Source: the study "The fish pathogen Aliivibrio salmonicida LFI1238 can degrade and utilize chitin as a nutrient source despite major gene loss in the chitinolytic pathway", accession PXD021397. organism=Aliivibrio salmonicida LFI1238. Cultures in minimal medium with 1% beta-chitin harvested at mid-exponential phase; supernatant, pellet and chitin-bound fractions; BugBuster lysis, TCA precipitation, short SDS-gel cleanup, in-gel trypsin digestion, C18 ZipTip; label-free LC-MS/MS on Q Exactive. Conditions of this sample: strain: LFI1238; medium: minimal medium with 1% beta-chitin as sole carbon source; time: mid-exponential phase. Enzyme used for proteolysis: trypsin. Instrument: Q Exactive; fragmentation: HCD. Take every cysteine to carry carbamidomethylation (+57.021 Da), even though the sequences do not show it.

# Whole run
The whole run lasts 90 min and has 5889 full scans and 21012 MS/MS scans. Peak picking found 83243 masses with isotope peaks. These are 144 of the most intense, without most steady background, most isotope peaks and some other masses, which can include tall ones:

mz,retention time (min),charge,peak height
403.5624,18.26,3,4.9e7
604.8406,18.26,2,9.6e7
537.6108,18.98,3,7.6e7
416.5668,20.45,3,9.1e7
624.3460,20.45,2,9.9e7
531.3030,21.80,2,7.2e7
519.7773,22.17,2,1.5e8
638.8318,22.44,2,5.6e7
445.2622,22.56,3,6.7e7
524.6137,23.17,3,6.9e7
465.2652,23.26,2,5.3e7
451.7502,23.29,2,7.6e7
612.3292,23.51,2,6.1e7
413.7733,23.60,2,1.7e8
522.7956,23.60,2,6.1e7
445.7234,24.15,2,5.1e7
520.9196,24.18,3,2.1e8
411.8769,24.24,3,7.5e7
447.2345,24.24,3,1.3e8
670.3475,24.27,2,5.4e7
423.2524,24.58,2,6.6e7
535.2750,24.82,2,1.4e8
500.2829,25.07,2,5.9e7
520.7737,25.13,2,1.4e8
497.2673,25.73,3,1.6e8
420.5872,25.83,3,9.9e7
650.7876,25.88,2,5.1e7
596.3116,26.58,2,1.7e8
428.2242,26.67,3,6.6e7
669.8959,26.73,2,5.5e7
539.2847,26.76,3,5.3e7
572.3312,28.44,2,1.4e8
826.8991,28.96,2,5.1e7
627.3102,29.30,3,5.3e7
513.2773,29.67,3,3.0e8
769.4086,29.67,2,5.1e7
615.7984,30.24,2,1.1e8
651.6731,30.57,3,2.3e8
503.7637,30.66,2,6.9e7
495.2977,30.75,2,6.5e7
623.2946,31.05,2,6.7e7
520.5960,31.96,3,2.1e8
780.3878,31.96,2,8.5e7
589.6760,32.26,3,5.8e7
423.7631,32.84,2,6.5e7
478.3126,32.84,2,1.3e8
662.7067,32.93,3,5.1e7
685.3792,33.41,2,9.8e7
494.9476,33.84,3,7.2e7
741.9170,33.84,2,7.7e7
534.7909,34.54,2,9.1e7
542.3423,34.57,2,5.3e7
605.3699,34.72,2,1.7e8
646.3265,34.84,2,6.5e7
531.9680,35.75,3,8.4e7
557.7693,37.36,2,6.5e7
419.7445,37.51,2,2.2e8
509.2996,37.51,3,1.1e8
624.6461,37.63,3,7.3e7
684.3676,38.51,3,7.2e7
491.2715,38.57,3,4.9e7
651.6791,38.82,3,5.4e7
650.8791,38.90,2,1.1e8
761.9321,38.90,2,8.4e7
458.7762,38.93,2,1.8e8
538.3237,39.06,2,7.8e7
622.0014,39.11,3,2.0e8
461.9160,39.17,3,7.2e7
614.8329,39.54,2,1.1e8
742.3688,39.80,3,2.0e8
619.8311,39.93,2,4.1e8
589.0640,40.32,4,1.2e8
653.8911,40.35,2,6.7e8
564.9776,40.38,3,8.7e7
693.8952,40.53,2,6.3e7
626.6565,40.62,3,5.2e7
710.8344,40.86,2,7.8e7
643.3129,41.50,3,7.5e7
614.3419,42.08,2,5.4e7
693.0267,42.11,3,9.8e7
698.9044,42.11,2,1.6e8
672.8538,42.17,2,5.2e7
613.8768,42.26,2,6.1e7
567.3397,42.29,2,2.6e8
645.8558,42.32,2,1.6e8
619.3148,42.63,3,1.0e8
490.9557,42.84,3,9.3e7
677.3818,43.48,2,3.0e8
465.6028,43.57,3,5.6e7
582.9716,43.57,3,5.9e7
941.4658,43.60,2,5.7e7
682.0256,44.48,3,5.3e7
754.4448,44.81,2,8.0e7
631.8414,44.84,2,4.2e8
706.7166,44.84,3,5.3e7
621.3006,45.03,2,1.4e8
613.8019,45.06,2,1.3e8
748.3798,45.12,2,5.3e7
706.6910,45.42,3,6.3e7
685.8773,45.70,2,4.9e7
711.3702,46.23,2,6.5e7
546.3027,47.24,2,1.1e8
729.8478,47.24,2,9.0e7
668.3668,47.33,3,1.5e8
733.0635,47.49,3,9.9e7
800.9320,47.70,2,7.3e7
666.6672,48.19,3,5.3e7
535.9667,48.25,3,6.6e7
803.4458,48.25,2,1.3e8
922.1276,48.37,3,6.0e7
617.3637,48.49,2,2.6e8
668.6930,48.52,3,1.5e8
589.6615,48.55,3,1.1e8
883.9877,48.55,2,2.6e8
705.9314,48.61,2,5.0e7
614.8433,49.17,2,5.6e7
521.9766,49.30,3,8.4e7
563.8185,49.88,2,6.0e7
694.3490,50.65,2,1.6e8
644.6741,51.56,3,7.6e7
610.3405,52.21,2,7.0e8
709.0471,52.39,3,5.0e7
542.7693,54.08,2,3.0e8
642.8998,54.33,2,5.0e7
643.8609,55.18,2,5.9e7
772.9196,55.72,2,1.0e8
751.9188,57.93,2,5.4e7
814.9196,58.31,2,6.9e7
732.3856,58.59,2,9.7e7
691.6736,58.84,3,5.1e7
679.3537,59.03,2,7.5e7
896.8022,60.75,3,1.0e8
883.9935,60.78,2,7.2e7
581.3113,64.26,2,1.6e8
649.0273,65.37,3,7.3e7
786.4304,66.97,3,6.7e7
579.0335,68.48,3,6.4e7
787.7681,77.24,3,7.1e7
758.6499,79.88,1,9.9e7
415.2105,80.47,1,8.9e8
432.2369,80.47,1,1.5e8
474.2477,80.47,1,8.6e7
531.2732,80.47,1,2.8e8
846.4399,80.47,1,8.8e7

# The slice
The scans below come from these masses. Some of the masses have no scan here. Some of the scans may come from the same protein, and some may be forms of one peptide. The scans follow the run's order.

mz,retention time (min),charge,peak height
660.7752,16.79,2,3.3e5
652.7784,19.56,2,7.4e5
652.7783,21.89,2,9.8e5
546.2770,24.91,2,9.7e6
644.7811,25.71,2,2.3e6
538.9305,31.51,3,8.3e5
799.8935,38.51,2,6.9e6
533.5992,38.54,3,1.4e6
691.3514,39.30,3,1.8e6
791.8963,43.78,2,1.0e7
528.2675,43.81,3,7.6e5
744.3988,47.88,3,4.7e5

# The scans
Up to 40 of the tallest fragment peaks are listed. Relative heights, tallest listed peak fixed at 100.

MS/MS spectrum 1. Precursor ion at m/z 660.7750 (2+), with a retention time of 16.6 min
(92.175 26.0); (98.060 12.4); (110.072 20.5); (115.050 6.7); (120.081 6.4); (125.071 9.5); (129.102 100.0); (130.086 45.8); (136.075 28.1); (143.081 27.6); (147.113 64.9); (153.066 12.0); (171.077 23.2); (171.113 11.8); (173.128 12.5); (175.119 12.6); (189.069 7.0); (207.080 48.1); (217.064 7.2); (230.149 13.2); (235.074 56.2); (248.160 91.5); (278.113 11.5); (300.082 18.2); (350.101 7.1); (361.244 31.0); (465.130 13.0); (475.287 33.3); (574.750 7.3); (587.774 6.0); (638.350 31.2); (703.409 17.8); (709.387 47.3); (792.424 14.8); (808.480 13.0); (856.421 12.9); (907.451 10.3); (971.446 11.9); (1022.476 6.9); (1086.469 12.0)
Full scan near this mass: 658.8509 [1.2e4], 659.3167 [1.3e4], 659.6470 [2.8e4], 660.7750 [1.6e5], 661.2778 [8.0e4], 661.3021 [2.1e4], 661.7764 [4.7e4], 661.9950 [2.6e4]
Annotation: 147.113 -> y1, 248.160 -> y2, 361.244 -> y3, 475.287 -> y4, 638.350 -> y5, 709.387 -> y6, 856.421 -> y7, 971.446 -> y8, 1086.469 -> y9, 235.074 -> b2, 350.101 -> b3, 465.130 -> b4, 129.102 -> y1-H2O, 130.086 -> y1-NH3, 230.149 -> y2-H2O, 792.424 -> y7-CH4SO, 907.451 -> y8-CH4SO, 1022.476 -> y9-CH4SO, 171.077 -> b2-CH4SO, 217.064 -> b2-H2O, 207.080 -> a2, 278.113 -> internal YN, 136.075 -> imm. Y
First choice: M(+15.99)SDDM(+15.99)AYNLTK
Conf.: confident
Not ruled out: -
From: Immunogenic protein (VSAL_I1229, B6EJP9)

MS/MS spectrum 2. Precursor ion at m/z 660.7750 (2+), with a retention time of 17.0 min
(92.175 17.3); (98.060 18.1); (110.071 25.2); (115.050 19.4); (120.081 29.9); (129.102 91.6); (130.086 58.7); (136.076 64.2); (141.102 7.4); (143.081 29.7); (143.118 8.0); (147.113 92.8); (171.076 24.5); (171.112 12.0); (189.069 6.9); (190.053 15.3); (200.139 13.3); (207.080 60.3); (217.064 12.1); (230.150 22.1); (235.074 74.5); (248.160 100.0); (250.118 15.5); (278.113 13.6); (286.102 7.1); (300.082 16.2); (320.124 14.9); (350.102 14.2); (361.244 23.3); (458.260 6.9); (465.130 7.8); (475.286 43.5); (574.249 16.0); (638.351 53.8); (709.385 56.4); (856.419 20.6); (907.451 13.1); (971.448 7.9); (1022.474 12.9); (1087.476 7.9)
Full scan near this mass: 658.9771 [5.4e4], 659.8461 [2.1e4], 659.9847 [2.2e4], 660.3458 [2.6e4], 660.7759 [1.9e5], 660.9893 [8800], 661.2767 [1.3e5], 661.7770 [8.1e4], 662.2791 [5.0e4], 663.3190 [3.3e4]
The same precursor as scan 1 and at about the same time. The peaks in common include that scan's y1, y2, y3, y4, y5, y6, y7 and y8.
Annotation: 147.113 -> y1, 248.160 -> y2, 361.244 -> y3, 475.286 -> y4, 638.351 -> y5, 709.385 -> y6, 856.419 -> y7, 971.448 -> y8, 235.074 -> b2, 350.102 -> b3, 465.130 -> b4, 129.102 -> y1-H2O, 130.086 -> y1-NH3, 230.150 -> y2-H2O, 458.260 -> y4-NH3, 907.451 -> y8-CH4SO, 1022.474 -> y9-CH4SO, 171.076 -> b2-CH4SO, 217.064 -> b2-H2O, 286.102 -> b3-CH4SO, 207.080 -> a2, 250.118 -> internal YN-CO, 278.113 -> internal YN, 136.076 -> imm. Y
First choice: M(+15.99)SDDM(+15.99)AYNLTK
Conf.: confident
Not ruled out: -
From: Immunogenic protein (VSAL_I1229, B6EJP9)

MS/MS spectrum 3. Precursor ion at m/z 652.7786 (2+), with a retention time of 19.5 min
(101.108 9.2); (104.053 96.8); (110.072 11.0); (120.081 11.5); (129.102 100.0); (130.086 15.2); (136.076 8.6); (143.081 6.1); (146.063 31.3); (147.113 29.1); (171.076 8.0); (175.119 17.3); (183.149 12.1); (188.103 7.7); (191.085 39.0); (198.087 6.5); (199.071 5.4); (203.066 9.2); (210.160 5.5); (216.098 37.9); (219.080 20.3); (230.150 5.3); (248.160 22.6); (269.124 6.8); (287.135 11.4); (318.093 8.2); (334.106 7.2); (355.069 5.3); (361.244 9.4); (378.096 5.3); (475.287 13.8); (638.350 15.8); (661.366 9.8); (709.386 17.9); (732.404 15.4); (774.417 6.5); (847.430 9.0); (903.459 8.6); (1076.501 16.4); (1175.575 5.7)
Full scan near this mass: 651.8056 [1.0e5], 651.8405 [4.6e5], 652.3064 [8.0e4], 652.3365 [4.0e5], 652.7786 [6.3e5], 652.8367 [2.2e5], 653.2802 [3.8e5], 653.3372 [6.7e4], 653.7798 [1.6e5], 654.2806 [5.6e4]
Against scan 1, the neutral mass is about 15.99 Da lighter. The peaks in common include scan 1's y1, y2, y3, y4, y5 and y6. Shifted by that mass: that scan's b2 to 219.080, b3 to 334.106.
Annotation: 147.113 -> y1, 248.160 -> y2, 361.244 -> y3, 475.287 -> y4, 638.350 -> y5, 709.386 -> y6, 219.080 -> b2, 334.106 -> b3, 129.102 -> y1-H2O, 130.086 -> y1-NH3, 230.150 -> y2-H2O, 191.085 -> a2, 203.066 -> internal SD, 318.093 -> internal SDD, 378.096 -> internal DDM(+15.99), 101.108 -> imm. K, 104.053 -> imm. M, 136.076 -> imm. Y
First choice: MSDDM(+15.99)AYNLTK
Conf.: confident
Not ruled out: -
From: Immunogenic protein (VSAL_I1229, B6EJP9)

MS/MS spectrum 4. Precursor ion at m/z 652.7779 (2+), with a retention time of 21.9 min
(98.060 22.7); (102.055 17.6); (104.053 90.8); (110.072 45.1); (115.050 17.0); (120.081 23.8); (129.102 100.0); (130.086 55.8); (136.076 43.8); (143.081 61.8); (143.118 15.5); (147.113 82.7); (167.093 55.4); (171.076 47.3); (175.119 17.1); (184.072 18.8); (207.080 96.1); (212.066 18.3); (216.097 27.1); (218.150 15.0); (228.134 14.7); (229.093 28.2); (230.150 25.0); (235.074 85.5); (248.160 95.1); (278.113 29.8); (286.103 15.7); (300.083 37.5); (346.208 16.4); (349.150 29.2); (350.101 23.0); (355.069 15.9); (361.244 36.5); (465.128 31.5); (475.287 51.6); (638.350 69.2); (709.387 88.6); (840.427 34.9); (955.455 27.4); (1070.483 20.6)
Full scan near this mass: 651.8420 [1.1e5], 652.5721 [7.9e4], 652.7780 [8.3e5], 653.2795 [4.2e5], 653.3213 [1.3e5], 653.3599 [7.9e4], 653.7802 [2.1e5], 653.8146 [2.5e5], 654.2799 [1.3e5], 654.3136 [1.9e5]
The same precursor as scan 3, but 2 min later. A modification may sit on another residue here, which would move the fragments between the two sites. Shared peaks include that scan's y1, y2, y3, y4, y5 and y6.
Annotation: 147.113 -> y1, 248.160 -> y2, 361.244 -> y3, 475.287 -> y4, 638.350 -> y5, 709.387 -> y6, 840.427 -> y7, 955.455 -> y8, 1070.483 -> y9, 235.074 -> b2, 350.101 -> b3, 465.128 -> b4, 129.102 -> y1-H2O, 130.086 -> y1-NH3, 230.150 -> y2-H2O, 171.076 -> b2-CH4SO, 286.103 -> b3-CH4SO, 207.080 -> a2, 228.134 -> internal NL, 278.113 -> internal YN, 349.150 -> internal AYN, 104.053 -> imm. M, 136.076 -> imm. Y
First choice: M(+15.99)SDDMAYNLTK
Conf.: confident
Not ruled out: -
From: Immunogenic protein (VSAL_I1229, B6EJP9)

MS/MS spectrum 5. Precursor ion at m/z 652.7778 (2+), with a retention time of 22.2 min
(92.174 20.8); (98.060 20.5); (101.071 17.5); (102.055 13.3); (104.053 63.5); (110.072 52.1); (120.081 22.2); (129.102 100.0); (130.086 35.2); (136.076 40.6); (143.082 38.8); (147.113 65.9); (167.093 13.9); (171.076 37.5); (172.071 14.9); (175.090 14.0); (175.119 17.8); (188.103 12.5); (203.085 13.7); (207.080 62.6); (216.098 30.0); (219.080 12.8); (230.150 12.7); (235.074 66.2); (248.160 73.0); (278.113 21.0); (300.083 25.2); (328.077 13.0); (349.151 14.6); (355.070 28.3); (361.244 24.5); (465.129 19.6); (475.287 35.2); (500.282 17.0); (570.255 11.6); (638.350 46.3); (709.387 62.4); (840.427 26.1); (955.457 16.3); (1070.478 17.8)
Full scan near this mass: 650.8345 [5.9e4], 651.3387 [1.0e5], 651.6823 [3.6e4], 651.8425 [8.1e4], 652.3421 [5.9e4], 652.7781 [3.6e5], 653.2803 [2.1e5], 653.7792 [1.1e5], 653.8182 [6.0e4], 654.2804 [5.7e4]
Same precursor as scan 4 and at about the same time. Recurring here: scan 4's y2, y3, y4, y5, y6, y7, y8 and y9.
Annotation: 147.113 -> y1, 248.160 -> y2, 361.244 -> y3, 475.287 -> y4, 638.350 -> y5, 709.387 -> y6, 840.427 -> y7, 955.457 -> y8, 1070.478 -> y9, 235.074 -> b2, 465.129 -> b4, 129.102 -> y1-H2O, 130.086 -> y1-NH3, 230.150 -> y2-H2O, 570.255 -> y10-H2O^2, 171.076 -> b2-CH4SO, 207.080 -> a2, 175.090 -> internal MA-CO, 203.085 -> internal MA, 278.113 -> internal YN, 349.151 -> internal AYN, 104.053 -> imm. M, 136.076 -> imm. Y
First choice: M(+15.99)SDDMAYNLTK
Conf.: confident
Not ruled out: -
From: Immunogenic protein (VSAL_I1229, B6EJP9)

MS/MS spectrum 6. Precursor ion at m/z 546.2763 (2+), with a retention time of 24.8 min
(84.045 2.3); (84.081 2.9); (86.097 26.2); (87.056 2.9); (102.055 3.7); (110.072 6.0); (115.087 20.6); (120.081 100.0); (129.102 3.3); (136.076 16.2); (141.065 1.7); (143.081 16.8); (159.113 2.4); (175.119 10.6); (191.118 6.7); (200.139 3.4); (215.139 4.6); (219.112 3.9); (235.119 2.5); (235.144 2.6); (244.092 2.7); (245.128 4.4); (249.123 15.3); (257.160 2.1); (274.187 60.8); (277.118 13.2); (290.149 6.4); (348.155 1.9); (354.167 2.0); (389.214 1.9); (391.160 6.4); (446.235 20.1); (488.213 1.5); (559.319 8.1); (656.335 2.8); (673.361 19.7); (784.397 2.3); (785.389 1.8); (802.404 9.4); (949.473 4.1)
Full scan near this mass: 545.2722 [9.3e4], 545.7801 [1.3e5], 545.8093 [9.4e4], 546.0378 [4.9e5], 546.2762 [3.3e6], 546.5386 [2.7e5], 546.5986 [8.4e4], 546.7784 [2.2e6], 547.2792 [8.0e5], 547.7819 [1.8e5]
Annotation: 175.119 -> y1, 274.187 -> y2, 389.214 -> y3, 446.235 -> y4, 559.319 -> y5, 673.361 -> y6, 802.404 -> y7, 949.473 -> y8, 143.081 -> b2, 290.149 -> b3, 257.160 -> y2-NH3, 656.335 -> y6-NH3, 784.397 -> y7-H2O, 115.087 -> a2, 191.118 -> internal AF-CO, 219.112 -> internal AF, 244.092 -> internal EN, 249.123 -> internal FE-CO, 277.118 -> internal FE, 348.155 -> internal AFE, 391.160 -> internal FEN, 84.045 -> imm. E-H2O, 86.097 -> imm. L/I, 87.056 -> imm. N, 102.055 -> imm. E, 120.081 -> imm. F
First choice: AAFENIGDVR
Conf.: confident
Not ruled out: -
From: Immunogenic protein (VSAL_I1229, B6EJP9)

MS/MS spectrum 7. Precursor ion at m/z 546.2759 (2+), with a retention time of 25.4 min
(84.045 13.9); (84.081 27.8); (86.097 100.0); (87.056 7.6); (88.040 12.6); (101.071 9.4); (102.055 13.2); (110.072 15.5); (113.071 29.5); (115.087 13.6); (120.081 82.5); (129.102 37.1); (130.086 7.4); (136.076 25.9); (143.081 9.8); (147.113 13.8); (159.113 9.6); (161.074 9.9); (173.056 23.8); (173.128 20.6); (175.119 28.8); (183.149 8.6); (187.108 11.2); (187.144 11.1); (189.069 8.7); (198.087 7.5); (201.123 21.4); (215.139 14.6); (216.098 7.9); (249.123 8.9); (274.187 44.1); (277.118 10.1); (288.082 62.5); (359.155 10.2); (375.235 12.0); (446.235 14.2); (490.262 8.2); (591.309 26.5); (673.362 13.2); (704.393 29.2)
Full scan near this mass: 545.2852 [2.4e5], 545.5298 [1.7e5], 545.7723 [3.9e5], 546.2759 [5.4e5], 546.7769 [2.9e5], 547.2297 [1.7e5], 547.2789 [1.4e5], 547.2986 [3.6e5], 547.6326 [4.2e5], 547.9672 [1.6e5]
Annotation: 175.119 -> y1, 274.187 -> y2, 375.235 -> y3, 490.262 -> y4, 591.309 -> y5, 704.393 -> y6, 173.056 -> b2, 288.082 -> b3, 88.040 -> a1, 173.128 -> internal TV-CO, 187.144 -> internal LT-CO, 201.123 -> internal TV, 215.139 -> internal LT, 86.097 -> imm. L/I
First choice: DGDVLTDTVR isolated at M+1
Conf.: probable
Not ruled out: AAFENIGDVR (unlikely)
More than one sequence is compatible with the scan.

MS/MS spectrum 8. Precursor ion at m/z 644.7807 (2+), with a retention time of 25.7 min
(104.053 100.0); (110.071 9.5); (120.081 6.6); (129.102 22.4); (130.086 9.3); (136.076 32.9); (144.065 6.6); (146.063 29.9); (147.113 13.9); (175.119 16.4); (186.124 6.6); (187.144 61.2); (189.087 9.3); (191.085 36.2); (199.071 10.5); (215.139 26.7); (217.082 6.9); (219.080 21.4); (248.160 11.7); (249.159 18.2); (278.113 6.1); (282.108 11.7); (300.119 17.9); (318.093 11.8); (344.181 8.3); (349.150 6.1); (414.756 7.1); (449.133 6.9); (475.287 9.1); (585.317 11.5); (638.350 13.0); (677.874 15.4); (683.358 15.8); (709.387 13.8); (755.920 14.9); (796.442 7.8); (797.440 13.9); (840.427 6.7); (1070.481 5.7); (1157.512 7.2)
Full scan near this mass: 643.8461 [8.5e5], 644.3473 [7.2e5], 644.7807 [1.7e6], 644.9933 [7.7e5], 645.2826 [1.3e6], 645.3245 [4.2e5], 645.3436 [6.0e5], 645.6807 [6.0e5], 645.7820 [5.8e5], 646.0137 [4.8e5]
Against scan 5, this peptide measures about 15.99 Da lighter. Shared peaks include that scan's y1, y2, y4, y5, y6, y7 and y9. Moved by the same mass: scan 5's b2 to 219.080, b4 to 449.133.
Annotation: 147.113 -> y1, 248.160 -> y2, 475.287 -> y4, 638.350 -> y5, 709.387 -> y6, 840.427 -> y7, 1070.481 -> y9, 1157.512 -> y10, 219.080 -> b2, 449.133 -> b4, 129.102 -> y1-H2O, 130.086 -> y1-NH3, 191.085 -> a2, 187.144 -> internal LT-CO, 215.139 -> internal LT, 278.113 -> internal YN, 318.093 -> internal SDD, 349.150 -> internal AYN, 104.053 -> imm. M, 136.076 -> imm. Y
First choice: MSDDMAYNLTK
Conf.: confident
Not ruled out: -
From: Immunogenic protein (VSAL_I1229, B6EJP9)

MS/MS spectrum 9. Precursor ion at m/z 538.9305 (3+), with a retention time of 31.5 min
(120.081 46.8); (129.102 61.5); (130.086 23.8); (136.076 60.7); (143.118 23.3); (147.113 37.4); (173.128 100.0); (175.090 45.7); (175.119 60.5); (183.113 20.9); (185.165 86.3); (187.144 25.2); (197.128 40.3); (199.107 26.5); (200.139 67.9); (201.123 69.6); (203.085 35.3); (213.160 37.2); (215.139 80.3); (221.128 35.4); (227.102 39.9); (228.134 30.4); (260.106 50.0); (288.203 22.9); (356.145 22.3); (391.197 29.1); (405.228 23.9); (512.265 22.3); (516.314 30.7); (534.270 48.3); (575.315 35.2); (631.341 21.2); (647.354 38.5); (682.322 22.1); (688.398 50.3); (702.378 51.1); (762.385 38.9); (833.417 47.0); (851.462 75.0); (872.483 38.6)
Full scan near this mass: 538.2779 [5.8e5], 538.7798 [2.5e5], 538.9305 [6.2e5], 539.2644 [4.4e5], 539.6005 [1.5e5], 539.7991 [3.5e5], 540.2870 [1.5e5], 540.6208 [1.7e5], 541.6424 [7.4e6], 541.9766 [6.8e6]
Annotation: 147.113 -> y1, 213.160 -> b2, 129.102 -> y1-H2O, 130.086 -> y1-NH3, 682.322 -> y6-CH4SO, 851.462 -> b8-H2O, 185.165 -> a2, 120.081 -> imm. F
First choice: VLSITPEESAM(+15.99)FM(+15.99)K
Conf.: possible
Not ruled out: -
From: Immunogenic protein (VSAL_I1229, B6EJP9), if the peptide is right
Further peaks fit a co-eluting peptide: MAGLADVEIR, charge 2, m/z 537.78; its peaks: 175.119 -> y1, 203.085 -> b2, 260.106 -> b3, 288.203 -> y2, 516.314 -> y4, 631.341 -> y5, 702.378 -> y6, 872.483 -> y8

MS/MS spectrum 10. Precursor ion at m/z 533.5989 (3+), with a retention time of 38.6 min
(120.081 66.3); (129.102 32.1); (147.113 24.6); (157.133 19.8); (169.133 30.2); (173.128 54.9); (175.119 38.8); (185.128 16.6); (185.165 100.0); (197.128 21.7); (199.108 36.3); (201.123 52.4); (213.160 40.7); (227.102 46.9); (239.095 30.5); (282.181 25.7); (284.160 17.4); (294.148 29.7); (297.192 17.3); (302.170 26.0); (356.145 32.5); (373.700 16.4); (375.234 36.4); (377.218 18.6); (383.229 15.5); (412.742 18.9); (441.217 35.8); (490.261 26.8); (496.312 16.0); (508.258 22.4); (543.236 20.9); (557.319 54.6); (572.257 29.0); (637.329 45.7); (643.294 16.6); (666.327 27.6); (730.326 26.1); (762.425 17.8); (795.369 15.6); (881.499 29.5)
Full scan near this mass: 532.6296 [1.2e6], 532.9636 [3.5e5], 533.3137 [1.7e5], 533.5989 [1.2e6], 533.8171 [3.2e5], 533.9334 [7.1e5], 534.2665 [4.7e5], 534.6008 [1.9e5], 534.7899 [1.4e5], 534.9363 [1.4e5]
Annotation: 147.113 -> y1, 294.148 -> y2, 441.217 -> y3, 572.257 -> y4, 643.294 -> y5, 730.326 -> y6, 543.236 -> y9^2, 213.160 -> b2, 129.102 -> y1-H2O, 377.218 -> y3-CH4SO, 508.258 -> y4-CH4SO, 666.327 -> y6-CH4SO, 795.369 -> y7-CH4SO, 282.181 -> b3-H2O, 496.312 -> b5-H2O, 185.165 -> a2, 284.160 -> internal SIT-H2O, 302.170 -> internal SIT, 356.145 -> internal PEE, 120.081 -> imm. F
First choice: VLSITPEESAMFM(+15.99)K
Conf.: confident
Not ruled out: -
From: Immunogenic protein (VSAL_I1229, B6EJP9)

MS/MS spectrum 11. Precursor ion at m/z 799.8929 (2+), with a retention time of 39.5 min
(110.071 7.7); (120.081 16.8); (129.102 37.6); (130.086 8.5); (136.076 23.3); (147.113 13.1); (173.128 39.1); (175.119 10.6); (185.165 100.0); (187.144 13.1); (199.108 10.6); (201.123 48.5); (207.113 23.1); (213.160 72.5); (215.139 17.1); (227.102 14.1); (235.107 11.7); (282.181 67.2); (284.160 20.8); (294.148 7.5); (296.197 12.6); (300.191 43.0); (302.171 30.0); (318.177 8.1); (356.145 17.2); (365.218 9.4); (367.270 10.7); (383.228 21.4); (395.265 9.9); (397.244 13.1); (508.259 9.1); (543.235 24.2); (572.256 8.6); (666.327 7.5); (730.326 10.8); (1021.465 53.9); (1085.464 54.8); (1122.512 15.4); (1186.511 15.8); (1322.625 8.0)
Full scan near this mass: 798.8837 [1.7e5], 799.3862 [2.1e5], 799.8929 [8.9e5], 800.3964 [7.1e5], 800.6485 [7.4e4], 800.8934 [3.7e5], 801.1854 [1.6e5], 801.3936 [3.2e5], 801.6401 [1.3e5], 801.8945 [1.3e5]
The same neutral mass as scan 10, in a different charge state. The peaks in common include scan 10's b2, y1, y2, y4, y6 and y9^2.
Annotation: 147.113 -> y1, 294.148 -> y2, 572.256 -> y4, 730.326 -> y6, 1085.464 -> y9, 543.235 -> y9^2, 1186.511 -> y10, 213.160 -> b2, 300.191 -> b3, 129.102 -> y1-H2O, 130.086 -> y1-NH3, 508.259 -> y4-CH4SO, 666.327 -> y6-CH4SO, 1021.465 -> y9-CH4SO, 1122.512 -> y10-CH4SO, 1322.625 -> y12-CH4SO, 282.181 -> b3-H2O, 395.265 -> b4-H2O, 185.165 -> a2, 173.128 -> internal LS-CO, 187.144 -> internal IT-CO, 199.108 -> internal TP, 201.123 -> internal LS, 215.139 -> internal IT, 227.102 -> internal PE, 284.160 -> internal SIT-H2O, 302.171 -> internal SIT, 356.145 -> internal PEE, 120.081 -> imm. F
First choice: VLSITPEESAMFM(+15.99)K
Conf.: probable
Not ruled out: VLSITPEESAM(+15.99)FMK (unlikely)
The peaks do not settle the modification site.
From: Immunogenic protein (VSAL_I1229, B6EJP9)

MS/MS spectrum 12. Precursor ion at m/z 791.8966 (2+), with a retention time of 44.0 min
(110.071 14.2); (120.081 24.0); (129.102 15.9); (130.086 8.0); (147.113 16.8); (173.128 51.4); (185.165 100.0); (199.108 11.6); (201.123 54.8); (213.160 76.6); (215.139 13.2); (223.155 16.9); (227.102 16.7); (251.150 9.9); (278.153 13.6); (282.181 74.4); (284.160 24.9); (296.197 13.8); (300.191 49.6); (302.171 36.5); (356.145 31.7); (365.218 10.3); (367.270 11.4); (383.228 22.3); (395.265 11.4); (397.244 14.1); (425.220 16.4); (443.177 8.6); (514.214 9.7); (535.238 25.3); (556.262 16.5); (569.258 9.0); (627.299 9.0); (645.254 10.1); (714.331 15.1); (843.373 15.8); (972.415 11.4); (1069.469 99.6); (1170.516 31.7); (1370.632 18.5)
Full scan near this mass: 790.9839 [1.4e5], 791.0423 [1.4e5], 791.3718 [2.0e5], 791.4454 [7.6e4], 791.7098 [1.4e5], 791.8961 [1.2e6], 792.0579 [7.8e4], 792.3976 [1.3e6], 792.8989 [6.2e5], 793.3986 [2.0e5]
Against scan 11, the neutral mass is about 15.99 Da lighter. Recurring here: that scan's b2, b3 and y1. Shifted by that mass, divided by the ion's charge: that scan's y2 to 278.153, y4 to 556.262, y6 to 714.331, y9 to 1069.469, y9^2 to 535.238.
Annotation: 147.113 -> y1, 278.153 -> y2, 425.220 -> y3, 556.262 -> y4, 627.299 -> y5, 714.331 -> y6, 843.373 -> y7, 972.415 -> y8, 1069.469 -> y9, 535.238 -> y9^2, 1170.516 -> y10, 1370.632 -> y12, 213.160 -> b2, 300.191 -> b3, 129.102 -> y1-H2O, 130.086 -> y1-NH3, 282.181 -> b3-H2O, 395.265 -> b4-H2O, 185.165 -> a2, 173.128 -> internal LS-CO, 199.108 -> internal TP, 201.123 -> internal LS, 215.139 -> internal IT, 227.102 -> internal PE, 284.160 -> internal SIT-H2O, 302.171 -> internal SIT, 356.145 -> internal PEE, 443.177 -> internal PEES, 514.214 -> internal PEESA, 645.254 -> internal PEESAM, 120.081 -> imm. F
First choice: VLSITPEESAMFMK
Conf.: confident
Not ruled out: -
From: Immunogenic protein (VSAL_I1229, B6EJP9)

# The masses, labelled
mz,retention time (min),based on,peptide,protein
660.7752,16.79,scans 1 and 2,M(+15.99)SDDM(+15.99)AYNLTK,Immunogenic protein (B6EJP9)
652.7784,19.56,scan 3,MSDDM(+15.99)AYNLTK,Immunogenic protein (B6EJP9)
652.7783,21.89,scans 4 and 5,M(+15.99)SDDMAYNLTK,Immunogenic protein (B6EJP9)
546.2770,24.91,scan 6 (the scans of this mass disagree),AAFENIGDVR,Immunogenic protein (B6EJP9)
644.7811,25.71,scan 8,MSDDMAYNLTK,Immunogenic protein (B6EJP9)
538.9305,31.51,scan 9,VLSITPEESAM(+15.99)FM(+15.99)K (uncertain),"Immunogenic protein (B6EJP9), if the peptide is right"
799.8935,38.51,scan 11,VLSITPEESAMFM(+15.99)K (site uncertain),Immunogenic protein (B6EJP9)
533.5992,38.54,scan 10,VLSITPEESAMFM(+15.99)K,Immunogenic protein (B6EJP9)
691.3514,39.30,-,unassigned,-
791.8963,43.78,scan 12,VLSITPEESAMFMK,Immunogenic protein (B6EJP9)
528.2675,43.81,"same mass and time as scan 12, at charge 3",VLSITPEESAMFMK,Immunogenic protein (B6EJP9)
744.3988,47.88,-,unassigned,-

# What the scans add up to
- Scans 1, 2, 3, 4, 5, 6, 8, 10, 11 and 12: 3 peptides of Immunogenic protein (VSAL_I1229, B6EJP9). These scans cover residues 206-219 and 255-275 of its 310 residues. Scan 9 may belong here too.